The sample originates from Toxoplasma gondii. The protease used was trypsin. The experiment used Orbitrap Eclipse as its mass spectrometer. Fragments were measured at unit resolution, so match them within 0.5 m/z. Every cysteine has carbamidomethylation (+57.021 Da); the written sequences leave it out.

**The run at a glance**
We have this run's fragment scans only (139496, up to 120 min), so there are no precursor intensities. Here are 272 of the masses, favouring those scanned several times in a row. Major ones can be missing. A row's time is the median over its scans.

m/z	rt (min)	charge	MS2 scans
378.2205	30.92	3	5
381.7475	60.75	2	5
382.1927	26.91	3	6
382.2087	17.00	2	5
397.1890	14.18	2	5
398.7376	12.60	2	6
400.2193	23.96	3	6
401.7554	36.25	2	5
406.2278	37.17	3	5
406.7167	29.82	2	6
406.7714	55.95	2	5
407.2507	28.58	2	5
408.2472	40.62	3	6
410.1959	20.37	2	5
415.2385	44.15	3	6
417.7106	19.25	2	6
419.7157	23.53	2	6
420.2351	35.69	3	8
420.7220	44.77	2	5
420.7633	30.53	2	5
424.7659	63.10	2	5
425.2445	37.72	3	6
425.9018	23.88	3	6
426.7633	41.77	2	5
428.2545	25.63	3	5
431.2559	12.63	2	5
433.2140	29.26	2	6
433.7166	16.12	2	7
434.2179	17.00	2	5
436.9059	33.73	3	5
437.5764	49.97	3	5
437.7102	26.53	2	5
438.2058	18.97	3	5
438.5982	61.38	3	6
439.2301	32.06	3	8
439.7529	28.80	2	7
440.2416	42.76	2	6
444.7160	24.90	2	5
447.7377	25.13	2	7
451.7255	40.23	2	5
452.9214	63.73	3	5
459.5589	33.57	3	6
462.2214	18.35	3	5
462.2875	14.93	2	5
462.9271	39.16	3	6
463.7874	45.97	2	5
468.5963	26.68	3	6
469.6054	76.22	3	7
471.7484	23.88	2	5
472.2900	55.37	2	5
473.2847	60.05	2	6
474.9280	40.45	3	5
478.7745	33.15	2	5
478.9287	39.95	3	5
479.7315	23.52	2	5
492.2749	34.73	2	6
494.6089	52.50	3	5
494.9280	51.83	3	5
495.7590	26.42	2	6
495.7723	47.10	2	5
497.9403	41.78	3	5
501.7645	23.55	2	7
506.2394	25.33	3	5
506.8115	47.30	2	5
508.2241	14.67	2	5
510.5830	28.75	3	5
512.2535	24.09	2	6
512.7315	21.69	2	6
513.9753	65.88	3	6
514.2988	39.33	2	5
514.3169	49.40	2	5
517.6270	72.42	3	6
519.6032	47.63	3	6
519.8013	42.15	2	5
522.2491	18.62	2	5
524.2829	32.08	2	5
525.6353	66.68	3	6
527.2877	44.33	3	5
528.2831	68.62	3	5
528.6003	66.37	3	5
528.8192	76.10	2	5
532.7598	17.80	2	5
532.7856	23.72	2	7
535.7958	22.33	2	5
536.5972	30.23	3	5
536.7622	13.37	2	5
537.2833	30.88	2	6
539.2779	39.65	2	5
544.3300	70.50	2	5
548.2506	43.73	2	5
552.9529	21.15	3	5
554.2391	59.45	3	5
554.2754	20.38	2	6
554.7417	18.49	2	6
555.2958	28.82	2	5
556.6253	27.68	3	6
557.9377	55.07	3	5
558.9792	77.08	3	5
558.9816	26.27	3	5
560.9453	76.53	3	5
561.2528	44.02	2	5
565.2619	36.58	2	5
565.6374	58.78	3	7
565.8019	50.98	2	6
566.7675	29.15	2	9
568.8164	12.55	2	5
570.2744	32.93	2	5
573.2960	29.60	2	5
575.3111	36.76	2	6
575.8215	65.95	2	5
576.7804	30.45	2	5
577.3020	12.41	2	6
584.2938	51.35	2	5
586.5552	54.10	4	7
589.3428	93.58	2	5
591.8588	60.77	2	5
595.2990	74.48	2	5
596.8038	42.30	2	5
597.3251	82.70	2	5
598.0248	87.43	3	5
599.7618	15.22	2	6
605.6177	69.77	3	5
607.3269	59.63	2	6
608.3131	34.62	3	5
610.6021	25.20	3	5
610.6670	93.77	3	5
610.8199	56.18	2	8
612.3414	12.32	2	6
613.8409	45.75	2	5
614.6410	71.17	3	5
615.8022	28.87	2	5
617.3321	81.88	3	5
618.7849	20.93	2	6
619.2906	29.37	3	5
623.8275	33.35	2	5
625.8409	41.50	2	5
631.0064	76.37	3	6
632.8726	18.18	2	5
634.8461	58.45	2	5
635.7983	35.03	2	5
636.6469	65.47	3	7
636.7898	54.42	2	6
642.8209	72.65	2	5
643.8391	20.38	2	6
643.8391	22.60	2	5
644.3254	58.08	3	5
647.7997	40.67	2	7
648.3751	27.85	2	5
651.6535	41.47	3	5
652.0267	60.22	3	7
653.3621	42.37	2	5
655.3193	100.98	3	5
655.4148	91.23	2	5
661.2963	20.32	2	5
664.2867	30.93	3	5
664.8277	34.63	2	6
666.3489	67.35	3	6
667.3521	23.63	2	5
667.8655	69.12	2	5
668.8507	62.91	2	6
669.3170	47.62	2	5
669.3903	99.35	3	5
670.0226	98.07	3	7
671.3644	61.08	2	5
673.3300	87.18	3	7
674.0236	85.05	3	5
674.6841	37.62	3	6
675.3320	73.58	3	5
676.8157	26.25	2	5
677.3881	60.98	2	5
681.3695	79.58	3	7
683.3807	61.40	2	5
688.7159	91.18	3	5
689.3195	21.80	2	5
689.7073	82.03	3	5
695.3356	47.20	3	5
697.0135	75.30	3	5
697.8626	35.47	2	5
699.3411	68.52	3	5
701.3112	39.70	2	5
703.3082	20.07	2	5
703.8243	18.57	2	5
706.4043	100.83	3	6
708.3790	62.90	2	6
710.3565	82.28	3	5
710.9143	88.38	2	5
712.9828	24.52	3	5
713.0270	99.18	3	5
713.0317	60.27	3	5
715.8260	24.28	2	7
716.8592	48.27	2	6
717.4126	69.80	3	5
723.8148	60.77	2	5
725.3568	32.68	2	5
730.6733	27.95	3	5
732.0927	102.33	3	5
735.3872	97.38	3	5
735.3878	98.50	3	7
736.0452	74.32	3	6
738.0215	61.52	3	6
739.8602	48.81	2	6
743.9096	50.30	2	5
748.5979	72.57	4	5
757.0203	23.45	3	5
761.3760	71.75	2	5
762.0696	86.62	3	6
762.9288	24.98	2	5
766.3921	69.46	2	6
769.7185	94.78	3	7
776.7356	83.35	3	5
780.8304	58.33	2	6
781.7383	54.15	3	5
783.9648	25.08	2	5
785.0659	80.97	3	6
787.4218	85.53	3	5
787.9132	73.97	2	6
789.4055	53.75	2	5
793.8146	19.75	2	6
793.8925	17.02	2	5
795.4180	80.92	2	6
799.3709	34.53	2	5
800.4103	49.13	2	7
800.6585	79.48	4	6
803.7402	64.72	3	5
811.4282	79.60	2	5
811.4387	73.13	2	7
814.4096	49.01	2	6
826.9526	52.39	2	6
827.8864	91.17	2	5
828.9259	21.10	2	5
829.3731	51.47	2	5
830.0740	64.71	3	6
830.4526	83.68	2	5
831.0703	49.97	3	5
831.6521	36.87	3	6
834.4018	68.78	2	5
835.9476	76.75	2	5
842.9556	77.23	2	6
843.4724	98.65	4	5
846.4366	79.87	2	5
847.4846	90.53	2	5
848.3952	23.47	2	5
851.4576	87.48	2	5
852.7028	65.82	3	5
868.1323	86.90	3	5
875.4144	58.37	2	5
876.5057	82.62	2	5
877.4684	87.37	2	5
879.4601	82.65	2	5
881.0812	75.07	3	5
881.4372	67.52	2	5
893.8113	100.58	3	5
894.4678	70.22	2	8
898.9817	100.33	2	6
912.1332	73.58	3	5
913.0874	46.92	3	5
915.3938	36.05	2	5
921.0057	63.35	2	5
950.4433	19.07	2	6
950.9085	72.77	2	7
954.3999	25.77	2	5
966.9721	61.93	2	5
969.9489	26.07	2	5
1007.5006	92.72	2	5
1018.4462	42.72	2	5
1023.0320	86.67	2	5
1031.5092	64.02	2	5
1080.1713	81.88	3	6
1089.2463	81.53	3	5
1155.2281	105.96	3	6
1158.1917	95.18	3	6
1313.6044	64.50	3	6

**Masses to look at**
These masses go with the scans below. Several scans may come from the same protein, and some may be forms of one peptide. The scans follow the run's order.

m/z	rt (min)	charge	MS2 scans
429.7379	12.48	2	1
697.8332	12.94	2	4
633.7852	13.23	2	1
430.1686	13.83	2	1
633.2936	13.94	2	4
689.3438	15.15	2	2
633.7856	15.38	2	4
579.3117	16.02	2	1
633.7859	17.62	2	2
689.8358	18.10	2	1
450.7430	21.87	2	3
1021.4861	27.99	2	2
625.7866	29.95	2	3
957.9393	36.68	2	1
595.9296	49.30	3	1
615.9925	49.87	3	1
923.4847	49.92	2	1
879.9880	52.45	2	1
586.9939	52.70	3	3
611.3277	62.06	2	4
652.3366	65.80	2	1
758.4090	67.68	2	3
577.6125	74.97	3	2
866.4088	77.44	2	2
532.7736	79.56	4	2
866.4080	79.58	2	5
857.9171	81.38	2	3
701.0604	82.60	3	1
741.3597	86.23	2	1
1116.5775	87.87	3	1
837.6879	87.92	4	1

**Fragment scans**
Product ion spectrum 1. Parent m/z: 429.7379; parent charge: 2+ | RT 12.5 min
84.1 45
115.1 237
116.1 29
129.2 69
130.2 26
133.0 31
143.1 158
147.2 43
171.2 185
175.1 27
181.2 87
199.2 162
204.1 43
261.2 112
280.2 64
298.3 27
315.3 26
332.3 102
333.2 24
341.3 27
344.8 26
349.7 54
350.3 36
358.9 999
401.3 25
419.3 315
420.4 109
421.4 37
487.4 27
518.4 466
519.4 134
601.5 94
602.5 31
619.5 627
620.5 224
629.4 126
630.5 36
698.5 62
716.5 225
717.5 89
First choice: AAPTVSAGGK
ID confidence: very high
Peak assignments: 358.9 -> y8^2+ | 619.5 -> y7 | 518.4 -> y6 | 419.3 -> y5 | 115.1 -> a2 | 716.5 -> y8 | 620.5 -> y7 13C | 143.1 -> b2 | 519.4 -> y6 13C | 261.2 -> y3 | 420.4 -> y5 13C | 332.3 -> y4 | 601.5 -> y7-H2O | 717.5 -> y8 13C | 129.2 -> y1-H2O | 698.5 -> y8-H2O | 204.1 -> y2 | 147.2 -> y1 | 341.3 -> b4 | 315.3 -> y4-NH3 | 401.3 -> y5-H2O

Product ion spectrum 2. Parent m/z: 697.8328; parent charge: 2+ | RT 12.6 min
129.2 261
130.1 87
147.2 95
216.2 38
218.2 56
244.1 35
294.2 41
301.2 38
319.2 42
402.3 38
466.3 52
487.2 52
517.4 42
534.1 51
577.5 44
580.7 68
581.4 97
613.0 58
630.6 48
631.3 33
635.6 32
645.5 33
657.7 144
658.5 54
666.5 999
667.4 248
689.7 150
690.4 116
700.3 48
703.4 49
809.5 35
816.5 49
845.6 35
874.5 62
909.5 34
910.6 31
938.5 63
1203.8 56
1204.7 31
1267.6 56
First choice: KGN[+0.9840]ADSQLM[+15.9949]NTAK
ID confidence: moderate
Other candidates: KGNADSQLM[+15.9949]N[+0.9840]TAK (very low)
Peak assignments for the leading candidate: 129.2 -> y1-H2O | 689.7 -> p-NH3^2+ | 147.2 -> y1 | 218.2 -> y2 | 487.2 -> b5 | 319.2 -> y3

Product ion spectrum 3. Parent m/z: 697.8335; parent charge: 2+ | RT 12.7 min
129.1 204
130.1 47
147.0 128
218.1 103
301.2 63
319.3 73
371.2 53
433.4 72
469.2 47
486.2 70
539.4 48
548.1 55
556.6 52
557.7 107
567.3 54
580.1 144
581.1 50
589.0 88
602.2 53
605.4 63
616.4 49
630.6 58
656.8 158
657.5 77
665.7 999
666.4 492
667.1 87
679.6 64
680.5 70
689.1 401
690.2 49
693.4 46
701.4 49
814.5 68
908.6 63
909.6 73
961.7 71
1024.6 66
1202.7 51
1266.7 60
First choice: KGNADSQLM[+15.9949]N[+0.9840]TAK
ID confidence: moderate
Other candidates: KGNADSQ[+0.9840]LM[+15.9949]NTAK (very low)
Peak assignments for the leading candidate: 689.1 -> p-H2O^2+ | 129.1 -> y1-H2O | 147.0 -> y1 | 218.1 -> y2 | 319.3 -> y3 | 909.6 -> y8 | 961.7 -> b9 | 486.2 -> b5 | 814.5 -> b8 | 1024.6 -> y9 | 301.2 -> y3-H2O | 605.4 -> y11^2+ | 1266.7 -> y12 | 371.2 -> b4 | 701.4 -> b7 | 469.2 -> b5-NH3

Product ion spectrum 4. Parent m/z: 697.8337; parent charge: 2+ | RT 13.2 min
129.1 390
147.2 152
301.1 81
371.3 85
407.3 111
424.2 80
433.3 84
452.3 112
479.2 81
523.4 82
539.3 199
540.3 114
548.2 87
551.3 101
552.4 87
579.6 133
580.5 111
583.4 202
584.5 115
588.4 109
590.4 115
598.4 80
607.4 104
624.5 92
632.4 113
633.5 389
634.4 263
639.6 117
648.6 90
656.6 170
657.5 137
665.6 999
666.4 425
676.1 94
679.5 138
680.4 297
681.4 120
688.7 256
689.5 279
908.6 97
First choice: KGN[+0.9840]ADSQLM[+15.9949]NTAK
ID confidence: high
Peak assignments: 129.1 -> y1-H2O | 688.7 -> p-H2O^2+ | 147.2 -> y1 | 908.6 -> y8 | 433.3 -> y4 | 301.1 -> b3

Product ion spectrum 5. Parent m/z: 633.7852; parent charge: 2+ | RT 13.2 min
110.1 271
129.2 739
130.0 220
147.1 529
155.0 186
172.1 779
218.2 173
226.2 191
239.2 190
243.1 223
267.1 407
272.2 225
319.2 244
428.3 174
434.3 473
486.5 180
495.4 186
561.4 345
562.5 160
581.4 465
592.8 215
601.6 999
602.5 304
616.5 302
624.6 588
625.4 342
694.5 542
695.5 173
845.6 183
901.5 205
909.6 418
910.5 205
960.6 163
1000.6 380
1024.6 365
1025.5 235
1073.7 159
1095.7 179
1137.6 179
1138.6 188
First choice: GNADSQLM[+15.9949]N[+0.9840]TAK
ID confidence: very high
Peak assignments: 172.1 -> b2 | 129.2 -> y1-H2O | 624.6 -> p-H2O^2+ | 694.5 -> y6 | 147.1 -> y1 | 434.3 -> y4 | 581.4 -> y5 | 909.6 -> y8 | 1024.6 -> y9 | 319.2 -> y3 | 1025.5 -> y9 13C | 243.1 -> b3 | 910.5 -> y8 13C | 226.2 -> b3-NH3 | 155.0 -> b2-NH3 | 1095.7 -> y10 | 428.3 -> b5-NH3 | 218.2 -> y2 | 695.5 -> y6 13C

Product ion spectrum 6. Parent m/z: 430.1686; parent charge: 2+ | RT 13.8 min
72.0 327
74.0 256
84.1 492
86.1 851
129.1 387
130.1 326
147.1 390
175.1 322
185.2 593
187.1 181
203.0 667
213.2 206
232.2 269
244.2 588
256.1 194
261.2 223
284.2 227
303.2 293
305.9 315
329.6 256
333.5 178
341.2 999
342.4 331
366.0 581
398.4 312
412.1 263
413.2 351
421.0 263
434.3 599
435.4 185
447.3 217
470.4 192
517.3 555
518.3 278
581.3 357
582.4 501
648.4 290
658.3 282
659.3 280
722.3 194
First choice: M[+15.9949]MM[+15.9949]MAGR
ID confidence: moderate
Other candidates: MM[+15.9949]M[+15.9949]MAGR (very low)
Peak assignments for the leading candidate: 434.3 -> y4 | 581.3 -> y5 | 175.1 -> y1 | 303.2 -> y3 | 232.2 -> y2 | 261.2 -> b2-H2O | 435.4 -> y4 13C

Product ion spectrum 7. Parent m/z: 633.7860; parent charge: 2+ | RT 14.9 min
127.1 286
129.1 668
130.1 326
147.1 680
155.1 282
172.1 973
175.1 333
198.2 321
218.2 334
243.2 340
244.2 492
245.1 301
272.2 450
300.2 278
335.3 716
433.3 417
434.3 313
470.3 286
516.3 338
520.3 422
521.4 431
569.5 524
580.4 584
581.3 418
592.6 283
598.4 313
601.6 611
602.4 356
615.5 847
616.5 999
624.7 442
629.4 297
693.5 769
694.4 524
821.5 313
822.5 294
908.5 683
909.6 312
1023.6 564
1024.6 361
Same precursor as scan 5, but 2 min later. Recurring here: scan 5's b2, b3, y1, y2, y5 and y6.
First choice: GNADSQLM[+15.9949]N[+0.9840]TAK
ID confidence: low
Other candidates: GNADSQ[+0.9840]LM[+15.9949]NTAK (very low); GN[+0.9840]ADSQLM[+15.9949]NTAK (very low)
Peak assignments for the leading candidate: 172.1 -> b2 | 147.1 -> y1 | 129.1 -> y1-H2O | 694.4 -> y6 | 624.7 -> p-H2O^2+ | 581.3 -> y5 | 243.2 -> b3 | 218.2 -> y2 | 155.1 -> b2-NH3

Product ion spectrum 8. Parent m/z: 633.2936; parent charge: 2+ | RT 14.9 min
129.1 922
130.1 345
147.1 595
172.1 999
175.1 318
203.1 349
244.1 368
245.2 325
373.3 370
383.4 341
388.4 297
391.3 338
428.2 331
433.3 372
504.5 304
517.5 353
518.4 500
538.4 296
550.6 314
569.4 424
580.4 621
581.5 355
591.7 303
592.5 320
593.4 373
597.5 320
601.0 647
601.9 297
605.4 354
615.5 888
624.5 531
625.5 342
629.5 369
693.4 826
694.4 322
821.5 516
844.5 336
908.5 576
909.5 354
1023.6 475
Against scan 4, the neutral mass is about 129.08 Da lighter. The peaks in common include scan 4's y1, y4 and y8. Shifted by that mass: scan 4's b3 to 172.1 (b2 here).
First choice: GNADSQLM[+15.9949]NTAK
ID confidence: very high
Peak assignments: 172.1 -> b2 | 129.1 -> y1-H2O | 693.4 -> y6 | 580.4 -> y5 | 147.1 -> y1 | 908.5 -> y8 | 624.5 -> p-H2O^2+ | 821.5 -> y7 | 1023.6 -> y9 | 433.3 -> y4 | 909.5 -> y8 13C | 428.2 -> b5-NH3 | 694.4 -> y6 13C

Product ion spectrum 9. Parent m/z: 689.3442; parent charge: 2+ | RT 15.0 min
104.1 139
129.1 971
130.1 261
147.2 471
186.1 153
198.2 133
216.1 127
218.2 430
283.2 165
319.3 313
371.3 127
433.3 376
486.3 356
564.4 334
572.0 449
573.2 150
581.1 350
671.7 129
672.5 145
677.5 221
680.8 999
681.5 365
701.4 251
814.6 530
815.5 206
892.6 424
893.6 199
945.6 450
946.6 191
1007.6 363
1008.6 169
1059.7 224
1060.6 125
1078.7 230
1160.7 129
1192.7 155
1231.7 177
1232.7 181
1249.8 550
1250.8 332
Compared with scan 5, the neutral mass is about 111.12 Da heavier. Recurring here: scan 5's y1, y2 and y3.
First choice: KGNADSQLMNTAK
ID confidence: very high
Peak assignments: 680.8 -> p-H2O^2+ | 129.1 -> y1-H2O | 1249.8 -> y12 | 814.6 -> b8 | 147.2 -> y1 | 945.6 -> b9 | 218.2 -> y2 | 892.6 -> y8 | 433.3 -> y4 | 1007.6 -> y9 | 486.3 -> b5 | 581.1 -> b11^2+ | 564.4 -> y5 | 1250.8 -> y12 13C | 319.3 -> y3 | 701.4 -> b7 | 1078.7 -> y10 | 1059.7 -> b10 | 677.5 -> y6 | 815.5 -> b8 13C | 893.6 -> y8 13C | 946.6 -> b9 13C | 1232.7 -> y12-NH3 | 1231.7 -> b12 | 1008.6 -> y9 13C | 283.2 -> b3-NH3 | 1192.7 -> y11 | 186.1 -> b2 | 104.1 -> immonium M | 1160.7 -> b11 | 371.3 -> b4

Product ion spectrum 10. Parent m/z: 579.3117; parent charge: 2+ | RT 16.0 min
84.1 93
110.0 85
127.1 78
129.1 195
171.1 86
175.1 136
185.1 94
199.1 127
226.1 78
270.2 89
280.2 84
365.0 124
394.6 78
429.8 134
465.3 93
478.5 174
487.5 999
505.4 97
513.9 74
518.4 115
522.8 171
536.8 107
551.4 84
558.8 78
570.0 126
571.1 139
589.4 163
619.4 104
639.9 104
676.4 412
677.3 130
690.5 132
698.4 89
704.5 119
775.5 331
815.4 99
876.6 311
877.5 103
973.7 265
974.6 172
First choice: [+42.0106]-AAPTVSAGGKEK
ID confidence: very high
Peak assignments: 487.5 -> y10^2+ | 676.4 -> y7 | 775.5 -> y8 | 876.6 -> y9 | 973.7 -> y10 | 478.5 -> y10-H2O^2+ | 974.6 -> y10 13C | 522.8 -> y11^2+ | 589.4 -> y6 | 677.3 -> y7 13C | 518.4 -> y5 | 877.5 -> y9 13C | 185.1 -> b2 | 465.3 -> b5-NH3 | 551.4 -> b6-H2O | 513.9 -> y11-H2O^2+

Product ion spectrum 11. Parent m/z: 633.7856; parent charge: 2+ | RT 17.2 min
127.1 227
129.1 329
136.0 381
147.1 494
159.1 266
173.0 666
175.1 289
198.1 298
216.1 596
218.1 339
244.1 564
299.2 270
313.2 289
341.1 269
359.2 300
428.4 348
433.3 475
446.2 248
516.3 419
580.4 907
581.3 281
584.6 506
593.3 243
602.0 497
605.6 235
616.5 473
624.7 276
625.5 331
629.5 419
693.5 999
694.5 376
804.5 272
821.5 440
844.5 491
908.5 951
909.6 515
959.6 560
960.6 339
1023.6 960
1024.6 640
Relative to scan 8, the neutral mass is about 0.98 Da heavier. Recurring here: that scan's y1, y4, y5, y6, y7, y8 and y9.
First choice: GN[+0.9840]ADSQLM[+15.9949]NTAK
ID confidence: very high
Peak assignments: 693.5 -> y6 | 1023.6 -> y9 | 908.5 -> y8 | 580.4 -> y5 | 173.0 -> b2 | 1024.6 -> y9 13C | 216.1 -> a3 | 244.1 -> b3 | 909.6 -> y8 13C | 147.1 -> y1 | 433.3 -> y4 | 821.5 -> y7 | 694.5 -> y6 13C | 218.1 -> y2 | 129.1 -> y1-H2O | 359.2 -> b4 | 581.3 -> y5 13C | 624.7 -> p-H2O^2+ | 804.5 -> y7-NH3 | 341.1 -> b4-H2O | 446.2 -> b5 | 605.6 -> y11^2+

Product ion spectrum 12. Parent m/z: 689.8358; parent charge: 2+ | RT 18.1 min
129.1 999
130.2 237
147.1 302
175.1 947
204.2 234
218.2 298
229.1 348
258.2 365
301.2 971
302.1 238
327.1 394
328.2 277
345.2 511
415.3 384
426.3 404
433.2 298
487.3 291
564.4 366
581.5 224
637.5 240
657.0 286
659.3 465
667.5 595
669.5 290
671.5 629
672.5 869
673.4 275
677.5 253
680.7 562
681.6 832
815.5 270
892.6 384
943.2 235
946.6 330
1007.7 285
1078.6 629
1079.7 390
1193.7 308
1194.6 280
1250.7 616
Compared with scan 9, this peptide measures about 0.98 Da heavier. Shared peaks include that scan's y1, y2, y4, y5, y6, y8, y9 and y10.
First choice: KGN[+0.9840]ADSQLMNTAK
ID confidence: very high
Peak assignments: 301.2 -> b3 | 1078.6 -> y10 | 1250.7 -> y12 | 680.7 -> p-H2O^2+ | 1079.7 -> y10 13C | 892.6 -> y8 | 564.4 -> y5 | 946.6 -> b9 | 1193.7 -> y11 | 147.1 -> y1 | 218.2 -> y2 | 433.2 -> y4 | 487.3 -> b5 | 1007.7 -> y9 | 1194.6 -> y11 13C | 815.5 -> b8 | 677.5 -> y6 | 581.5 -> b11^2+

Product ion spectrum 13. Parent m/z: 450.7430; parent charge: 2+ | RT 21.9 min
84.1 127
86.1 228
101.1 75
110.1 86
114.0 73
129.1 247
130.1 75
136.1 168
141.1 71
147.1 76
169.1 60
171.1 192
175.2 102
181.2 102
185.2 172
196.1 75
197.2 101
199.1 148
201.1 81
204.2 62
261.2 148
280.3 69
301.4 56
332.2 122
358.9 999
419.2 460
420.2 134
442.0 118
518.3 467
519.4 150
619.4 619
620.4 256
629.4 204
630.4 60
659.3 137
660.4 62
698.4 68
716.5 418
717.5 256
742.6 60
Against scan 1, this peptide measures about 42.01 Da heavier. Shared peaks include scan 1's y2, y3, y4, y5, y6, y7, y8 and y8^2+. Moved by the same mass: that scan's b2 to 185.2.
First choice: [+42.0106]-AAPTVSAGGK
ID confidence: very high
Peak assignments: 358.9 -> y8^2+ | 619.4 -> y7 | 518.3 -> y6 | 419.2 -> y5 | 716.5 -> y8 | 620.4 -> y7 13C | 129.1 -> y1-H2O | 86.1 -> a1 | 185.2 -> b2 | 519.4 -> y6 13C | 261.2 -> y3 | 420.2 -> y5 13C | 332.2 -> y4 | 442.0 -> p-H2O^2+ | 201.1 -> y5-H2O^2+ | 147.1 -> y1 | 114.0 -> b1 | 698.4 -> y8-H2O | 204.2 -> y2 | 301.4 -> y7-H2O^2+

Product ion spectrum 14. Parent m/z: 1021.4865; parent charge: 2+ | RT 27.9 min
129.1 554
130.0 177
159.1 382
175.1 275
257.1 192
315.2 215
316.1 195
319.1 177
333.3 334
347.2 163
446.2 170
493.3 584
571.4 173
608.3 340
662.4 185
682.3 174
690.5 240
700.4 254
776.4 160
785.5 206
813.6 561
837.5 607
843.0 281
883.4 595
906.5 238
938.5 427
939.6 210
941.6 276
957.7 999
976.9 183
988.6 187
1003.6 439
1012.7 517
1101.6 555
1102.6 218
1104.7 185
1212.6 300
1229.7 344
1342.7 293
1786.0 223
First choice: KKGEQEIQYTGTADCWK
ID confidence: very high
Peak assignments: 957.7 -> y16^2+ | 837.5 -> y7 | 493.3 -> y3 | 813.6 -> b7 | 1101.6 -> y9 | 129.1 -> y1-H2O | 1012.7 -> p-H2O^2+ | 938.5 -> y8 | 159.1 -> immonium W | 1229.7 -> y10 | 608.3 -> y4 | 333.3 -> y2 | 1342.7 -> y11 | 941.6 -> b8 | 700.4 -> b6 | 1786.0 -> y15 | 1102.6 -> y9 13C | 315.2 -> y2-H2O | 939.6 -> y8 13C | 785.5 -> a7 | 257.1 -> b2 | 662.4 -> y5-NH3 | 1104.7 -> b9 | 682.3 -> b6-H2O or b12^2+ | 571.4 -> b5

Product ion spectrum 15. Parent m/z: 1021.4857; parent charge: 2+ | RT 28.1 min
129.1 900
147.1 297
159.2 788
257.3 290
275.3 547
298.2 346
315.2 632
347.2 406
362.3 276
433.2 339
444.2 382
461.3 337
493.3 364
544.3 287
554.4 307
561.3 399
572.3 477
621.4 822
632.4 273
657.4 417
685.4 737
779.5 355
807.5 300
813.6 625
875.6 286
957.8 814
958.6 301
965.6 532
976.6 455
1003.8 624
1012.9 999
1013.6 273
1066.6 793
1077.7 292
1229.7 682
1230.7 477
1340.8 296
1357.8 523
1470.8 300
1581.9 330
First choice: KGEQEIQYTGTADCWKK
ID confidence: very high
Peak assignments: 1012.9 -> p-H2O^2+ | 621.4 -> y4 | 957.8 -> y16^2+ | 1066.6 -> y9 | 159.2 -> immonium W | 685.4 -> b6 | 1229.7 -> y10 | 315.2 -> b3 | 813.6 -> b7 | 275.3 -> y2 | 965.6 -> y8 | 1357.8 -> y11 | 572.3 -> b5 | 1230.7 -> y10 13C | 976.6 -> b8 | 657.4 -> a6 | 298.2 -> b3-NH3 | 461.3 -> y3 | 1581.9 -> b14 | 554.4 -> b5-H2O | 807.5 -> y6 | 1470.8 -> y12 | 147.1 -> y1 | 1340.8 -> y11-NH3 | 1077.7 -> b9 | 257.3 -> y2-H2O | 544.3 -> a5 | 875.6 -> b15-H2O^2+

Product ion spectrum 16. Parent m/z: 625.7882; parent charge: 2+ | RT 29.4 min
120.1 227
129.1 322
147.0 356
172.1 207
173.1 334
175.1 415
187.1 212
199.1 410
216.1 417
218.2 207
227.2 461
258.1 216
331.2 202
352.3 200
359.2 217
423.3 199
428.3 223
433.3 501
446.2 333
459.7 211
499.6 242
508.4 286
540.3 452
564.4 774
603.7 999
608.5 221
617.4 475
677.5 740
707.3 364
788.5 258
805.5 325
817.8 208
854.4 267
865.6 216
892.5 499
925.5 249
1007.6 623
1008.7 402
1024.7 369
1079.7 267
Compared with scan 11, the neutral mass is about 15.99 Da lighter. Recurring here: that scan's b2, b4, b5, y2 and y4. Moved by the same mass: scan 11's y5 to 564.4, y6 to 677.5, y7 to 805.5, y8 to 892.5, y9 to 1007.6.
First choice: GN[+0.9840]ADSQLMNTAK
ID confidence: high
Peak assignments: 564.4 -> y5 | 677.5 -> y6 | 1007.6 -> y9 | 433.3 -> y4 | 892.5 -> y8 | 227.2 -> b3-NH3 | 216.1 -> a3 | 1008.7 -> y9 13C | 173.1 -> b2 | 446.2 -> b5 | 805.5 -> y7 | 788.5 -> y7-NH3 | 428.3 -> b5-H2O | 359.2 -> b4 | 218.2 -> y2 | 331.2 -> a4

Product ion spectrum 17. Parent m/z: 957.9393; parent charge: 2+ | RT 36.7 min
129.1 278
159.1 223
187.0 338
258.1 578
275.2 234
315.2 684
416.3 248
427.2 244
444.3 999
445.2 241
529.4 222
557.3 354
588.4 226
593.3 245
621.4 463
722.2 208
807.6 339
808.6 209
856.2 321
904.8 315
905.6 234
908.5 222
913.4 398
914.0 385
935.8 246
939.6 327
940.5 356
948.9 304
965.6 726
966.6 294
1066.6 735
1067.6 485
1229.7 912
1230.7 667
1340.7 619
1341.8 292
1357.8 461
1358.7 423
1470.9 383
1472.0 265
First choice: GEQEIQYTGTADCWKK via the M+1 peak
ID confidence: very high
Peak assignments: 444.3 -> b4 | 1229.7 -> y10 | 1066.6 -> y9 | 965.6 -> y8 | 315.2 -> b3 | 1230.7 -> y10 13C | 1340.7 -> y11-NH3 | 1067.6 -> y9 13C | 621.4 -> y4 | 1357.8 -> y11 | 1358.7 -> y11 13C | 1470.9 -> y12 | 557.3 -> b5 | 807.6 -> y6 | 948.9 -> p-H2O^2+ | 966.6 -> y8 13C | 1341.8 -> y11-NH3 13C | 1472.0 -> y12 13C | 416.3 -> a4 | 427.2 -> b4-NH3 | 445.2 -> b4 13C | 275.2 -> y2 | 908.5 -> y7 | 529.4 -> a5 | 808.6 -> y6 13C

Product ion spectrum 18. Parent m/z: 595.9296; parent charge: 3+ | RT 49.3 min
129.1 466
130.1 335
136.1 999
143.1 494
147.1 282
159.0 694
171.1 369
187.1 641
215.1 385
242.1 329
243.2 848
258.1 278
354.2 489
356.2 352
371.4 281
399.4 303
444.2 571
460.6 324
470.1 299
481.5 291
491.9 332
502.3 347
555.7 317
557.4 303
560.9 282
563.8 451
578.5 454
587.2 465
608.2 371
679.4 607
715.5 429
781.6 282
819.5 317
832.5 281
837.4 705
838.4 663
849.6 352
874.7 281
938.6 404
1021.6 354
Compared with scan 14, this peptide measures about 256.19 Da lighter. Recurring here: that scan's y4, y7 and y8. Moved by the same mass: scan 14's b6 to 444.2 (b4 here), b7 to 557.4 (b5 here).
First choice: GEQEIQYTGTADCWK
ID confidence: very high
Peak assignments: 136.1 -> immonium Y | 837.4 -> y7 | 159.0 -> immonium W | 187.1 -> b2 | 679.4 -> y5 | 444.2 -> b4 | 129.1 -> y1-H2O | 938.6 -> y8 | 608.2 -> y4 | 557.4 -> b5 | 470.1 -> y8^2+ | 147.1 -> y1

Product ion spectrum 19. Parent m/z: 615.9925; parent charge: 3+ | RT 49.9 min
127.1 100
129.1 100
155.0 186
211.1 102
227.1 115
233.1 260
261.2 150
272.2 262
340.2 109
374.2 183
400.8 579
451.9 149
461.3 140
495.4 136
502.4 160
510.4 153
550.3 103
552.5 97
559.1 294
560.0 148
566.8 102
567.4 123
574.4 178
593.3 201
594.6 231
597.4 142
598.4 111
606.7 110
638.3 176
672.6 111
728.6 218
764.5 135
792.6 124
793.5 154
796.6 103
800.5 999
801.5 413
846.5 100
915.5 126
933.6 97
First choice: M[+15.9949]LIQTQDSIPEIKEGK
ID confidence: very high
Peak assignments: 800.5 -> y7 | 400.8 -> y7^2+ | 801.5 -> y7 13C | 233.1 -> a2 | 374.2 -> b3 | 574.4 -> y5 | 502.4 -> b4 | 793.5 -> y14^2+ | 261.2 -> b2 | 461.3 -> y4 | 915.5 -> b8-H2O | 846.5 -> b7 | 933.6 -> b8

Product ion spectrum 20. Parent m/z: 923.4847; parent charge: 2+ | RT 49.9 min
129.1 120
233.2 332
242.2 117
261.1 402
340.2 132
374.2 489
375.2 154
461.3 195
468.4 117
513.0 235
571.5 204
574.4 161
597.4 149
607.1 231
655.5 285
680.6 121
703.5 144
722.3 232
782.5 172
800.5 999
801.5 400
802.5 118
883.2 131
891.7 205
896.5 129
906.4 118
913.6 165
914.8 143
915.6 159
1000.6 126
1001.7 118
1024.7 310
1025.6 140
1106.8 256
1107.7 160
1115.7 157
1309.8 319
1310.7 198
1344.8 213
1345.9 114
The same neutral mass as scan 19, in a different charge state and at about the same time. Recurring here: scan 19's b2, b3, y4, y5 and y7.
First choice: M[+15.9949]LIQTQDSIPEIKEGK
ID confidence: very high
Peak assignments: 800.5 -> y7 | 374.2 -> b3 | 261.1 -> b2 | 801.5 -> y7 13C | 233.2 -> a2 | 1344.8 -> y12 | 461.3 -> y4 | 782.5 -> y7-H2O | 913.6 -> y8 | 574.4 -> y5 | 1115.7 -> y10 | 375.2 -> b3 13C | 703.5 -> y6 | 896.5 -> y8-NH3 | 1000.6 -> y9 | 129.1 -> y1-H2O | 1345.9 -> y12 13C

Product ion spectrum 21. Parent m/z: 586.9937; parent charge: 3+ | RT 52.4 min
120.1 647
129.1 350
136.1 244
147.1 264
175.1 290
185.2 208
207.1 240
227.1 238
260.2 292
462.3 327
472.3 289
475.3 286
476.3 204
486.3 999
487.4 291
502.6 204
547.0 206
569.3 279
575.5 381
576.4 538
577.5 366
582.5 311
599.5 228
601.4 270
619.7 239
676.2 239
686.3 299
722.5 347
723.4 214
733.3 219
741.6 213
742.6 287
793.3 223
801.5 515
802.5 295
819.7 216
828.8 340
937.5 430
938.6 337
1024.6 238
First choice: VKM[+15.9949]LIQTQDSIPEIK
ID confidence: very high
Peak assignments: 486.3 -> y4 | 801.5 -> y7 | 129.1 -> y1-H2O | 686.3 -> y6 or b12^2+ | 802.5 -> y7 13C | 260.2 -> y2 | 487.4 -> y4 13C | 601.4 -> b5 | 147.1 -> y1 | 599.5 -> y5 | 741.6 -> b13-H2O^2+

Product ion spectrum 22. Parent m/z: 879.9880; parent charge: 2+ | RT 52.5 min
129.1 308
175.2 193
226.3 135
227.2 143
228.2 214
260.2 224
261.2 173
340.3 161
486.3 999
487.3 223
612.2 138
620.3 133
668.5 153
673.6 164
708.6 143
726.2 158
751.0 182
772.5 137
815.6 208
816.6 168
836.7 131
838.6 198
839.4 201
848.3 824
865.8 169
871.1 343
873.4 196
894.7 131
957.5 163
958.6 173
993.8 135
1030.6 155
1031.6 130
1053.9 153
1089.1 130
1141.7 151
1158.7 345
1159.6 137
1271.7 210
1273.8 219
First choice: VKM[+15.9949]LIQTQDSIPEIK
ID confidence: very high
Peak assignments: 486.3 -> y4 | 1158.7 -> y10 | 871.1 -> p-H2O^2+ | 129.1 -> y1-H2O | 260.2 -> y2 | 487.3 -> y4 13C | 1273.8 -> b11 | 228.2 -> b2 | 1271.7 -> y11 | 958.6 -> b8 | 1030.6 -> y9 | 668.5 -> y6-H2O | 1141.7 -> y10-NH3 | 1159.6 -> y10 13C

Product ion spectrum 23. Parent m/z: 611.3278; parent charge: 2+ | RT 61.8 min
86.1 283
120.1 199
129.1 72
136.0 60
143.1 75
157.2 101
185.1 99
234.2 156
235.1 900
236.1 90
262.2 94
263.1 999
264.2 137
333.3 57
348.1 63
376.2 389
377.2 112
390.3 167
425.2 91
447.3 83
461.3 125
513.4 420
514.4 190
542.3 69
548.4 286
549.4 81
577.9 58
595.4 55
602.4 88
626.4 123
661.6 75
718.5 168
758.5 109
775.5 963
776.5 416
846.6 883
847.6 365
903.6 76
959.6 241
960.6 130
First choice: DFLAGGISAGVSK
ID confidence: very high
Peak assignments: 263.1 -> b2 | 775.5 -> y9 | 235.1 -> a2 | 846.6 -> y10 | 776.5 -> y9 13C | 376.2 -> b3 | 847.6 -> y10 13C | 548.4 -> y6 | 86.1 -> immonium L/I | 959.6 -> y11 | 120.1 -> immonium F | 718.5 -> y8 | 390.3 -> y4 | 234.2 -> y2 | 960.6 -> y11 13C | 461.3 -> y5 | 377.2 -> b3 13C | 758.5 -> y9-NH3 | 602.4 -> p-H2O^2+ | 447.3 -> b4 | 549.4 -> y6 13C | 661.6 -> y7 | 129.1 -> y1-H2O | 348.1 -> a3 | 333.3 -> y3

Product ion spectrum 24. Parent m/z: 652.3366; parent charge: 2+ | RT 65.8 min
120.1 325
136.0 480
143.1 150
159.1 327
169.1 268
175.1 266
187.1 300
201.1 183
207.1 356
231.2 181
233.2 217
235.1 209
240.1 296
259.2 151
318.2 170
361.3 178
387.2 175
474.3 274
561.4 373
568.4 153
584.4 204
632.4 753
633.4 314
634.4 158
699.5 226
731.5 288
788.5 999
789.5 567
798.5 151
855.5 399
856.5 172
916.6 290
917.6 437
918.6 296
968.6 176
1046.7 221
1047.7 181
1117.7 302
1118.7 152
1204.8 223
First choice: VSAEQ[+0.9840]GVASLWR
ID confidence: very high
Peak assignments: 788.5 -> y7 | 632.4 -> y5 | 789.5 -> y7 13C | 917.6 -> y8 | 561.4 -> y4 | 633.4 -> y5 13C | 1117.7 -> y10 | 187.1 -> b2 | 240.1 -> b3-H2O | 918.6 -> y8 13C | 731.5 -> y6 | 474.3 -> y3 | 169.1 -> b2-H2O | 175.1 -> y1 | 1204.8 -> y11 | 1046.7 -> y9 | 1047.7 -> y9 13C | 361.3 -> y2 | 387.2 -> b4 | 1118.7 -> y10 13C

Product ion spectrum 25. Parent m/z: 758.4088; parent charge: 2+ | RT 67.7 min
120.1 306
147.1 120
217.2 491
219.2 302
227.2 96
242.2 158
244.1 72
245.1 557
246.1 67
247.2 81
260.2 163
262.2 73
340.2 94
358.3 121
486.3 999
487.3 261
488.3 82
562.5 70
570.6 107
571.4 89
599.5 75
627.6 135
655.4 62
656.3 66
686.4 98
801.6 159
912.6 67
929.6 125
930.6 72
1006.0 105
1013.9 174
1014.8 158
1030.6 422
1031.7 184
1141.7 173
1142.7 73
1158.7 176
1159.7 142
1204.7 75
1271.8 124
Compared with scan 21, the neutral mass is about 243.16 Da lighter. The peaks in common include scan 21's y1, y2, y5 and y7. Shifted by that mass: scan 21's b5 to 358.3 (b3 here).
First choice: MLIQTQDSIPEIK
ID confidence: very high
Peak assignments: 486.3 -> y4 or b4 | 245.1 -> b2 | 217.2 -> a2 | 1030.6 -> y9 | 1031.7 -> y9 13C | 1158.7 -> y10 | 1141.7 -> y10-NH3 | 260.2 -> y2 | 801.6 -> y7 | 242.2 -> y2-H2O | 1159.7 -> y10 13C | 627.6 -> y11-H2O^2+ | 929.6 -> y8 | 1271.8 -> y11 | 358.3 -> b3 | 147.1 -> y1 | 686.4 -> y6 | 227.2 -> b2-H2O | 340.2 -> b3-H2O | 599.5 -> y5 | 1142.7 -> y10-NH3 13C | 930.6 -> y8 13C | 912.6 -> y8-NH3

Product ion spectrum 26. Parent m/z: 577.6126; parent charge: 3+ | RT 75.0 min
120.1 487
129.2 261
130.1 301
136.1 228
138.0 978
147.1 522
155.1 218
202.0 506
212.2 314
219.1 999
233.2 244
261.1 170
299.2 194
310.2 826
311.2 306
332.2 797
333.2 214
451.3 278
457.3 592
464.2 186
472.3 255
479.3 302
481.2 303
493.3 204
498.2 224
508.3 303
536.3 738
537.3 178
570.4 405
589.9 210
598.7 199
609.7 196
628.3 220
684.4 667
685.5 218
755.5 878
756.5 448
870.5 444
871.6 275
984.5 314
First choice: AM[+15.9949]LFGPNNDANLFYK
ID confidence: very high
Peak assignments: 219.1 -> b2 | 755.5 -> y6 | 310.2 -> y2 | 332.2 -> b3 | 536.3 -> b5 | 684.4 -> y5 | 457.3 -> y3 | 147.1 -> y1 | 120.1 -> immonium F | 756.5 -> y6 13C | 870.5 -> y7 | 570.4 -> y4 | 984.5 -> y8 | 479.3 -> b4 | 451.3 -> a4 | 871.6 -> y7 13C | 129.2 -> y1-H2O | 136.1 -> immonium Y | 685.5 -> y5 13C | 598.7 -> y10^2+ | 537.3 -> b5 13C

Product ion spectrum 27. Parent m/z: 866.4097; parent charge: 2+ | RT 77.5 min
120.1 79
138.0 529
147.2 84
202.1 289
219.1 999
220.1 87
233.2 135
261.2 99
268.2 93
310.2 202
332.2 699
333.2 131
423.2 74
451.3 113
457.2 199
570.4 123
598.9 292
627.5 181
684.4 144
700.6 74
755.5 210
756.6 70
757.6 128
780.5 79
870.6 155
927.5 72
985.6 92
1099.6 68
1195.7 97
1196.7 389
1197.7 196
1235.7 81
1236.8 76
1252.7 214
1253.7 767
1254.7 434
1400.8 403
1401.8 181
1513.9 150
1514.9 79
Compared with scan 26, this peptide measures about 0.99 Da heavier. Recurring here: that scan's y1, y2, y3, y4, y5, y6, y7 and y10^2+.
First choice: AM[+15.9949]LFGPNN[+0.9840]DANLFYK
ID confidence: moderate
Other candidates: AM[+15.9949]LFGPN[+0.9840]NDANLFYK (very low)
Peak assignments for the leading candidate: 219.1 -> b2 | 1253.7 -> y11 | 332.2 -> b3 | 1254.7 -> y11 13C | 1400.8 -> y12 | 1196.7 -> y10 | 598.9 -> y10^2+ | 755.5 -> y6 | 310.2 -> y2 | 457.2 -> y3 | 1197.7 -> y10 13C | 1401.8 -> y12 13C | 627.5 -> y11^2+ | 870.6 -> y7 | 1513.9 -> y13 | 684.4 -> y5 | 757.6 -> y13^2+ | 570.4 -> y4 | 451.3 -> a4 | 985.6 -> y8 | 147.2 -> y1 | 1235.7 -> y11-H2O | 120.1 -> immonium F | 1514.9 -> y13 13C | 1236.8 -> y11-H2O 13C | 756.6 -> y6 13C | 1099.6 -> y9

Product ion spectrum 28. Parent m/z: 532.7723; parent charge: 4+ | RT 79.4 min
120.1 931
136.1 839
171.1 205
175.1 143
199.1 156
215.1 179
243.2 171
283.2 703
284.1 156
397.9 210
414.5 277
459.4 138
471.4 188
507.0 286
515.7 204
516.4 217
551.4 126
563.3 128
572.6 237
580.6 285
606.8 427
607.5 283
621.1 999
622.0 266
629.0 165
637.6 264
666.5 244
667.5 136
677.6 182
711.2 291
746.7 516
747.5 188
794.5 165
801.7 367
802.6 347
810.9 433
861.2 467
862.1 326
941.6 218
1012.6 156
First choice: YFPTQAFNFAFKDTFKR
ID confidence: very high
Peak assignments: 120.1 -> immonium F | 136.1 -> immonium Y | 283.2 -> a2 | 746.7 -> y12^2+ | 861.2 -> y14^2+ | 606.8 -> y15^3+ | 801.7 -> y13-H2O^2+ | 711.2 -> y11^2+ | 507.0 -> y8^2+ | 580.6 -> y9^2+ | 637.6 -> y10^2+ | 666.5 -> y5 | 941.6 -> y7 | 397.9 -> y6^2+ | 471.4 -> y7^2+ | 794.5 -> y6 | 1012.6 -> y8 | 175.1 -> y1 | 667.5 -> y5 13C | 551.4 -> y4

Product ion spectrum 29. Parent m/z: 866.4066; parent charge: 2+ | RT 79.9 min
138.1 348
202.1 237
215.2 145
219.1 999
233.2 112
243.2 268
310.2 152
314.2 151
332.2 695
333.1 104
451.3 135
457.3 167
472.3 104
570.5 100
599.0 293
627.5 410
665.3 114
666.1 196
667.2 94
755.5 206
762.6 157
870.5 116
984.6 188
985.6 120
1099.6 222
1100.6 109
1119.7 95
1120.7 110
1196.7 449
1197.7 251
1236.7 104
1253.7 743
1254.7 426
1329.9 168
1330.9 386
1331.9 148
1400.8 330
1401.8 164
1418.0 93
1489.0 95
Compared with scan 26, this peptide measures about 0.98 Da heavier. The peaks in common include scan 26's b3, y2, y3, y4, y6, y7, y8 and y10^2+.
First choice: AM[+15.9949]LFGPN[+0.9840]NDANLFYK
ID confidence: moderate
Other candidates: AM[+15.9949]LFGPNN[+0.9840]DANLFYK (very low)
Peak assignments for the leading candidate: 219.1 -> b2 | 1253.7 -> y11 | 332.2 -> b3 | 1196.7 -> y10 | 1254.7 -> y11 13C | 627.5 -> y11^2+ | 1400.8 -> y12 | 599.0 -> y10^2+ | 1197.7 -> y10 13C | 1099.6 -> y9 | 755.5 -> y6 | 984.6 -> y8 | 457.3 -> y3 | 1401.8 -> y12 13C | 310.2 -> y2 | 314.2 -> b3-H2O | 451.3 -> a4 | 985.6 -> y8 13C | 870.5 -> y7 | 1100.6 -> y9 13C | 1236.7 -> y11-NH3 | 570.5 -> y4

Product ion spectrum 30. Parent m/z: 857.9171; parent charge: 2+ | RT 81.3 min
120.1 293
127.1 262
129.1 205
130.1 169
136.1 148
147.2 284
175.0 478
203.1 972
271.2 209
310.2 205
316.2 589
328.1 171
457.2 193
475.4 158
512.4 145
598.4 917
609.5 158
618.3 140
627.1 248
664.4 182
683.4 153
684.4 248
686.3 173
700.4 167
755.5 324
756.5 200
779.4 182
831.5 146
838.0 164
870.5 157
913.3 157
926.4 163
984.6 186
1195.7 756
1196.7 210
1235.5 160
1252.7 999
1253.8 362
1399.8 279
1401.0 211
Compared with scan 26, this peptide measures about 16.00 Da lighter. Recurring here: that scan's y1, y2, y3, y5, y6, y7, y8 and y10^2+. Shifted by that mass: scan 26's b2 to 203.1, b3 to 316.2.
First choice: AMLFGPNNDANLFYK
ID confidence: very high
Peak assignments: 1252.7 -> y11 | 203.1 -> b2 | 598.4 -> y10^2+ | 1195.7 -> y10 | 316.2 -> b3 | 175.0 -> a2 | 1253.8 -> y11 13C | 755.5 -> y6 | 120.1 -> immonium F | 147.2 -> y1 | 1399.8 -> y12 | 627.1 -> y11^2+ | 684.4 -> y5 | 1401.0 -> y12 13C | 1196.7 -> y10 13C | 129.1 -> y1-H2O | 310.2 -> y2 | 756.5 -> y6 13C | 457.2 -> y3 | 984.6 -> y8 | 700.4 -> y12^2+ | 1235.5 -> y11-NH3 | 870.5 -> y7 | 136.1 -> immonium Y

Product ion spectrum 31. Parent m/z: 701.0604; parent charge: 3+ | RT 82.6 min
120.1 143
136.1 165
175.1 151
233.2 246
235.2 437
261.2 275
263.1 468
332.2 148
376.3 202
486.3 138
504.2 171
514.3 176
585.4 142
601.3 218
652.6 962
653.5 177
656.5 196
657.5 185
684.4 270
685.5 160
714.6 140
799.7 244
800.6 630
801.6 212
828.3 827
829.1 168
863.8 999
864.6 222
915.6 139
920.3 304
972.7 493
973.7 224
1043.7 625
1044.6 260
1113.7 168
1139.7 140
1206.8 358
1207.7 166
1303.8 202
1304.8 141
Relative to scan 23, the neutral mass is about 879.52 Da heavier. The peaks in common include that scan's b2 and b3. Shifted by that mass: that scan's y2 to 1113.7 (y10 here).
First choice: DFLAGGISAGVSKTIVAPIER
ID confidence: very high
Peak assignments: 863.8 -> y18^2+ | 652.6 -> b14^2+ | 828.3 -> y17^2+ | 263.1 -> b2 | 235.2 -> a2 | 920.3 -> y19^2+ | 684.4 -> y6 | 799.7 -> y16^2+ | 376.3 -> b3 | 656.5 -> b7-H2O | 514.3 -> y4 | 504.2 -> b5 | 1113.7 -> y10 | 175.1 -> y1 | 120.1 -> immonium F | 585.4 -> y5 | 714.6 -> y14^2+

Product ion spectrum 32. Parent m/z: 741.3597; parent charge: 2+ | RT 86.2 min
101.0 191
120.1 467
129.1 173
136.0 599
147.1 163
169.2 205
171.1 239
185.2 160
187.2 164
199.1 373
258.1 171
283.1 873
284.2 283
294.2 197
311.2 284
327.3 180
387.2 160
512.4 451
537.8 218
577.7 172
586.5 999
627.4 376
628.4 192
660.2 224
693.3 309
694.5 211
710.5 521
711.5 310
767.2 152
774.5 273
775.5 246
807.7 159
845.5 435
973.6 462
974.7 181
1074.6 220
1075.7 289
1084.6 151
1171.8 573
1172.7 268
First choice: YFPTQAFN[+0.9840]FAFK
ID confidence: very high
Peak assignments: 586.5 -> y10^2+ | 283.1 -> a2 | 1171.8 -> y10 | 120.1 -> immonium F | 973.6 -> y8 | 512.4 -> y4 | 845.5 -> y7 | 627.4 -> y5 | 311.2 -> b2 | 774.5 -> y6 | 1172.7 -> y10 13C | 660.2 -> y11^2+ | 1074.6 -> y9 | 294.2 -> y2 | 628.4 -> y5 13C | 974.7 -> y8 13C | 147.1 -> y1

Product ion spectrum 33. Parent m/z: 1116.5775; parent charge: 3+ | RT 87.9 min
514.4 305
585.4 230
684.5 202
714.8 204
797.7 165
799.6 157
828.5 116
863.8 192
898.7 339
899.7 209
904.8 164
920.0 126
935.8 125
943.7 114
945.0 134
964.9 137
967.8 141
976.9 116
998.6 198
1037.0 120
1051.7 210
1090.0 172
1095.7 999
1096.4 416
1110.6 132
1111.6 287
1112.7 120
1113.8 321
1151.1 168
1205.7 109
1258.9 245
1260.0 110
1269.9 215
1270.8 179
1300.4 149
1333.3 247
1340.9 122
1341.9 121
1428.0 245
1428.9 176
Against scan 31, the neutral mass is about 1246.55 Da heavier. Recurring here: scan 31's y4, y5, y6, y10, y14^2+, y16^2+ and y18^2+.
First choice: GNADSQLM[+15.9949]NTAKDFLAGGISAGVSKTIVAPIER
ID confidence: high
Peak assignments: 1095.7 -> y10-H2O | 898.7 -> y8 | 1113.8 -> y10 | 514.4 -> y4 | 1428.0 -> y14 | 585.4 -> y5 | 1269.9 -> y12 | 899.7 -> y8 13C | 714.8 -> y14^2+ | 684.5 -> y6 | 863.8 -> y18^2+ | 1270.8 -> y12 13C | 1428.9 -> y14 13C | 1151.1 -> y23^2+ | 797.7 -> y7 | 904.8 -> b18^2+ | 799.6 -> y16^2+ | 920.0 -> y19^2+ or y27-H2O^3+ | 1340.9 -> y13 | 1341.9 -> y13 13C

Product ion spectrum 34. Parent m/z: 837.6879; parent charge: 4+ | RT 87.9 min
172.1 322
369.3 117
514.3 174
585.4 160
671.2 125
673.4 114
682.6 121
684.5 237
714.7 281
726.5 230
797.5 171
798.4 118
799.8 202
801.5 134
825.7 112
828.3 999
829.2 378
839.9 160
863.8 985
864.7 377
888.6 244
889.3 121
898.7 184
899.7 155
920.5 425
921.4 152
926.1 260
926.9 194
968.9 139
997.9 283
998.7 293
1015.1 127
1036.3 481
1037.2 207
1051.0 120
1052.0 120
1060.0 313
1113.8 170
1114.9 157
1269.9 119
Same neutral mass as scan 33, in a different charge state and at about the same time. Recurring here: scan 33's y6, y7, y8, y10, y12, y14^2+, y16^2+ and y18^2+.
First choice: GNADSQLM[+15.9949]NTAKDFLAGGISAGVSKTIVAPIER
ID confidence: very high
Peak assignments: 828.3 -> y17^2+ | 863.8 -> y18^2+ | 1036.3 -> y30^3+ | 920.5 -> y19^2+ | 172.1 -> b2 | 997.9 -> y29^3+ | 714.7 -> y14^2+ | 926.1 -> y27^3+ | 888.6 -> y26^3+ | 684.5 -> y6 | 799.8 -> y16^2+ | 898.7 -> y8 | 514.3 -> y4 | 797.5 -> y7 | 1113.8 -> y10 | 585.4 -> y5 | 968.9 -> y28^3+ | 801.5 -> y24^3+ | 671.2 -> y13^2+ | 1051.0 -> y21^2+ | 1269.9 -> y12

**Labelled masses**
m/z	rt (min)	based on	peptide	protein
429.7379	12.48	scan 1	AAPTVSAGGK	ADP/ATP translocase (A0A125YLS6)
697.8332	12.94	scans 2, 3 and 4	KGN[+0.9840]ADSQLM[+15.9949]NTAK	ADP/ATP translocase (A0A125YLS6)
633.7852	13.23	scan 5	GNADSQLM[+15.9949]N[+0.9840]TAK	ADP/ATP translocase (A0A125YLS6)
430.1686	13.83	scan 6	M[+15.9949]MM[+15.9949]MAGR (site uncertain)	ADP/ATP translocase (A0A125YLS6)
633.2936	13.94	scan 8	GNADSQLM[+15.9949]NTAK	ADP/ATP translocase (A0A125YLS6)
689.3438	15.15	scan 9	KGNADSQLMNTAK	ADP/ATP translocase (A0A125YLS6)
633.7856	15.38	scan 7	GNADSQLM[+15.9949]N[+0.9840]TAK (site uncertain)	ADP/ATP translocase (A0A125YLS6)
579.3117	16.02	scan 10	[+42.0106]-AAPTVSAGGKEK	ADP/ATP translocase (A0A125YLS6)
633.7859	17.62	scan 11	GN[+0.9840]ADSQLM[+15.9949]NTAK	ADP/ATP translocase (A0A125YLS6)
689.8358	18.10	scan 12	KGN[+0.9840]ADSQLMNTAK	ADP/ATP translocase (A0A125YLS6)
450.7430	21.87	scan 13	[+42.0106]-AAPTVSAGGK	ADP/ATP translocase (A0A125YLS6)
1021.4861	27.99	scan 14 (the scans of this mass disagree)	KKGEQEIQYTGTADCWK	ADP/ATP translocase (A0A125YLS6)
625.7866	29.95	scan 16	GN[+0.9840]ADSQLMNTAK	ADP/ATP translocase (A0A125YLS6)
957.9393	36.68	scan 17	GEQEIQYTGTADCWKK via the M+1 peak	ADP/ATP translocase (A0A125YLS6)
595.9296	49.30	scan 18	GEQEIQYTGTADCWK	ADP/ATP translocase (A0A125YLS6)
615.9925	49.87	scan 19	M[+15.9949]LIQTQDSIPEIKEGK	ADP/ATP translocase (A0A125YLS6)
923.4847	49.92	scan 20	M[+15.9949]LIQTQDSIPEIKEGK	ADP/ATP translocase (A0A125YLS6)
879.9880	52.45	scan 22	VKM[+15.9949]LIQTQDSIPEIK	ADP/ATP translocase (A0A125YLS6)
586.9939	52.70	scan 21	VKM[+15.9949]LIQTQDSIPEIK	ADP/ATP translocase (A0A125YLS6)
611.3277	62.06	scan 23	DFLAGGISAGVSK	ADP/ATP translocase (A0A125YLS6)
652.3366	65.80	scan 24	VSAEQ[+0.9840]GVASLWR	ADP/ATP translocase (A0A125YLS6)
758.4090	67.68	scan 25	MLIQTQDSIPEIK	ADP/ATP translocase (A0A125YLS6)
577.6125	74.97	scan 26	AM[+15.9949]LFGPNNDANLFYK	ADP/ATP translocase (A0A125YLS6)
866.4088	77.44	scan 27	AM[+15.9949]LFGPNN[+0.9840]DANLFYK (site uncertain)	ADP/ATP translocase (A0A125YLS6)
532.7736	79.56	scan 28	YFPTQAFNFAFKDTFKR	ADP/ATP translocase (A0A125YLS6)
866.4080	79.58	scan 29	AM[+15.9949]LFGPN[+0.9840]NDANLFYK (site uncertain)	ADP/ATP translocase (A0A125YLS6)
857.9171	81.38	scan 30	AMLFGPNNDANLFYK	ADP/ATP translocase (A0A125YLS6)
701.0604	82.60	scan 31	DFLAGGISAGVSKTIVAPIER	ADP/ATP translocase (A0A125YLS6)
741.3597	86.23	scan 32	YFPTQAFN[+0.9840]FAFK	ADP/ATP translocase (A0A125YLS6)
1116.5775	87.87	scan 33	GNADSQLM[+15.9949]NTAKDFLAGGISAGVSKTIVAPIER	ADP/ATP translocase (A0A125YLS6)
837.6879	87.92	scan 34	GNADSQLM[+15.9949]NTAKDFLAGGISAGVSKTIVAPIER	ADP/ATP translocase (A0A125YLS6)

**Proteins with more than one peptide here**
- Scans 1, 2, 3, 4, 5, 6, 7, 8, 9, 10, 11, 12, 13, 14, 15, 16, 17, 18, 19, 20, 21, 22, 23, 24, 25, 26, 27, 28, 29, 30, 31, 32, 33 and 34: 19 peptides of ADP/ATP translocase (TGME49_249900, A0A125YLS6). These scans cover residues 2-65, 79-90, 99-115, 216-230 and 255-279 of its 318 residues.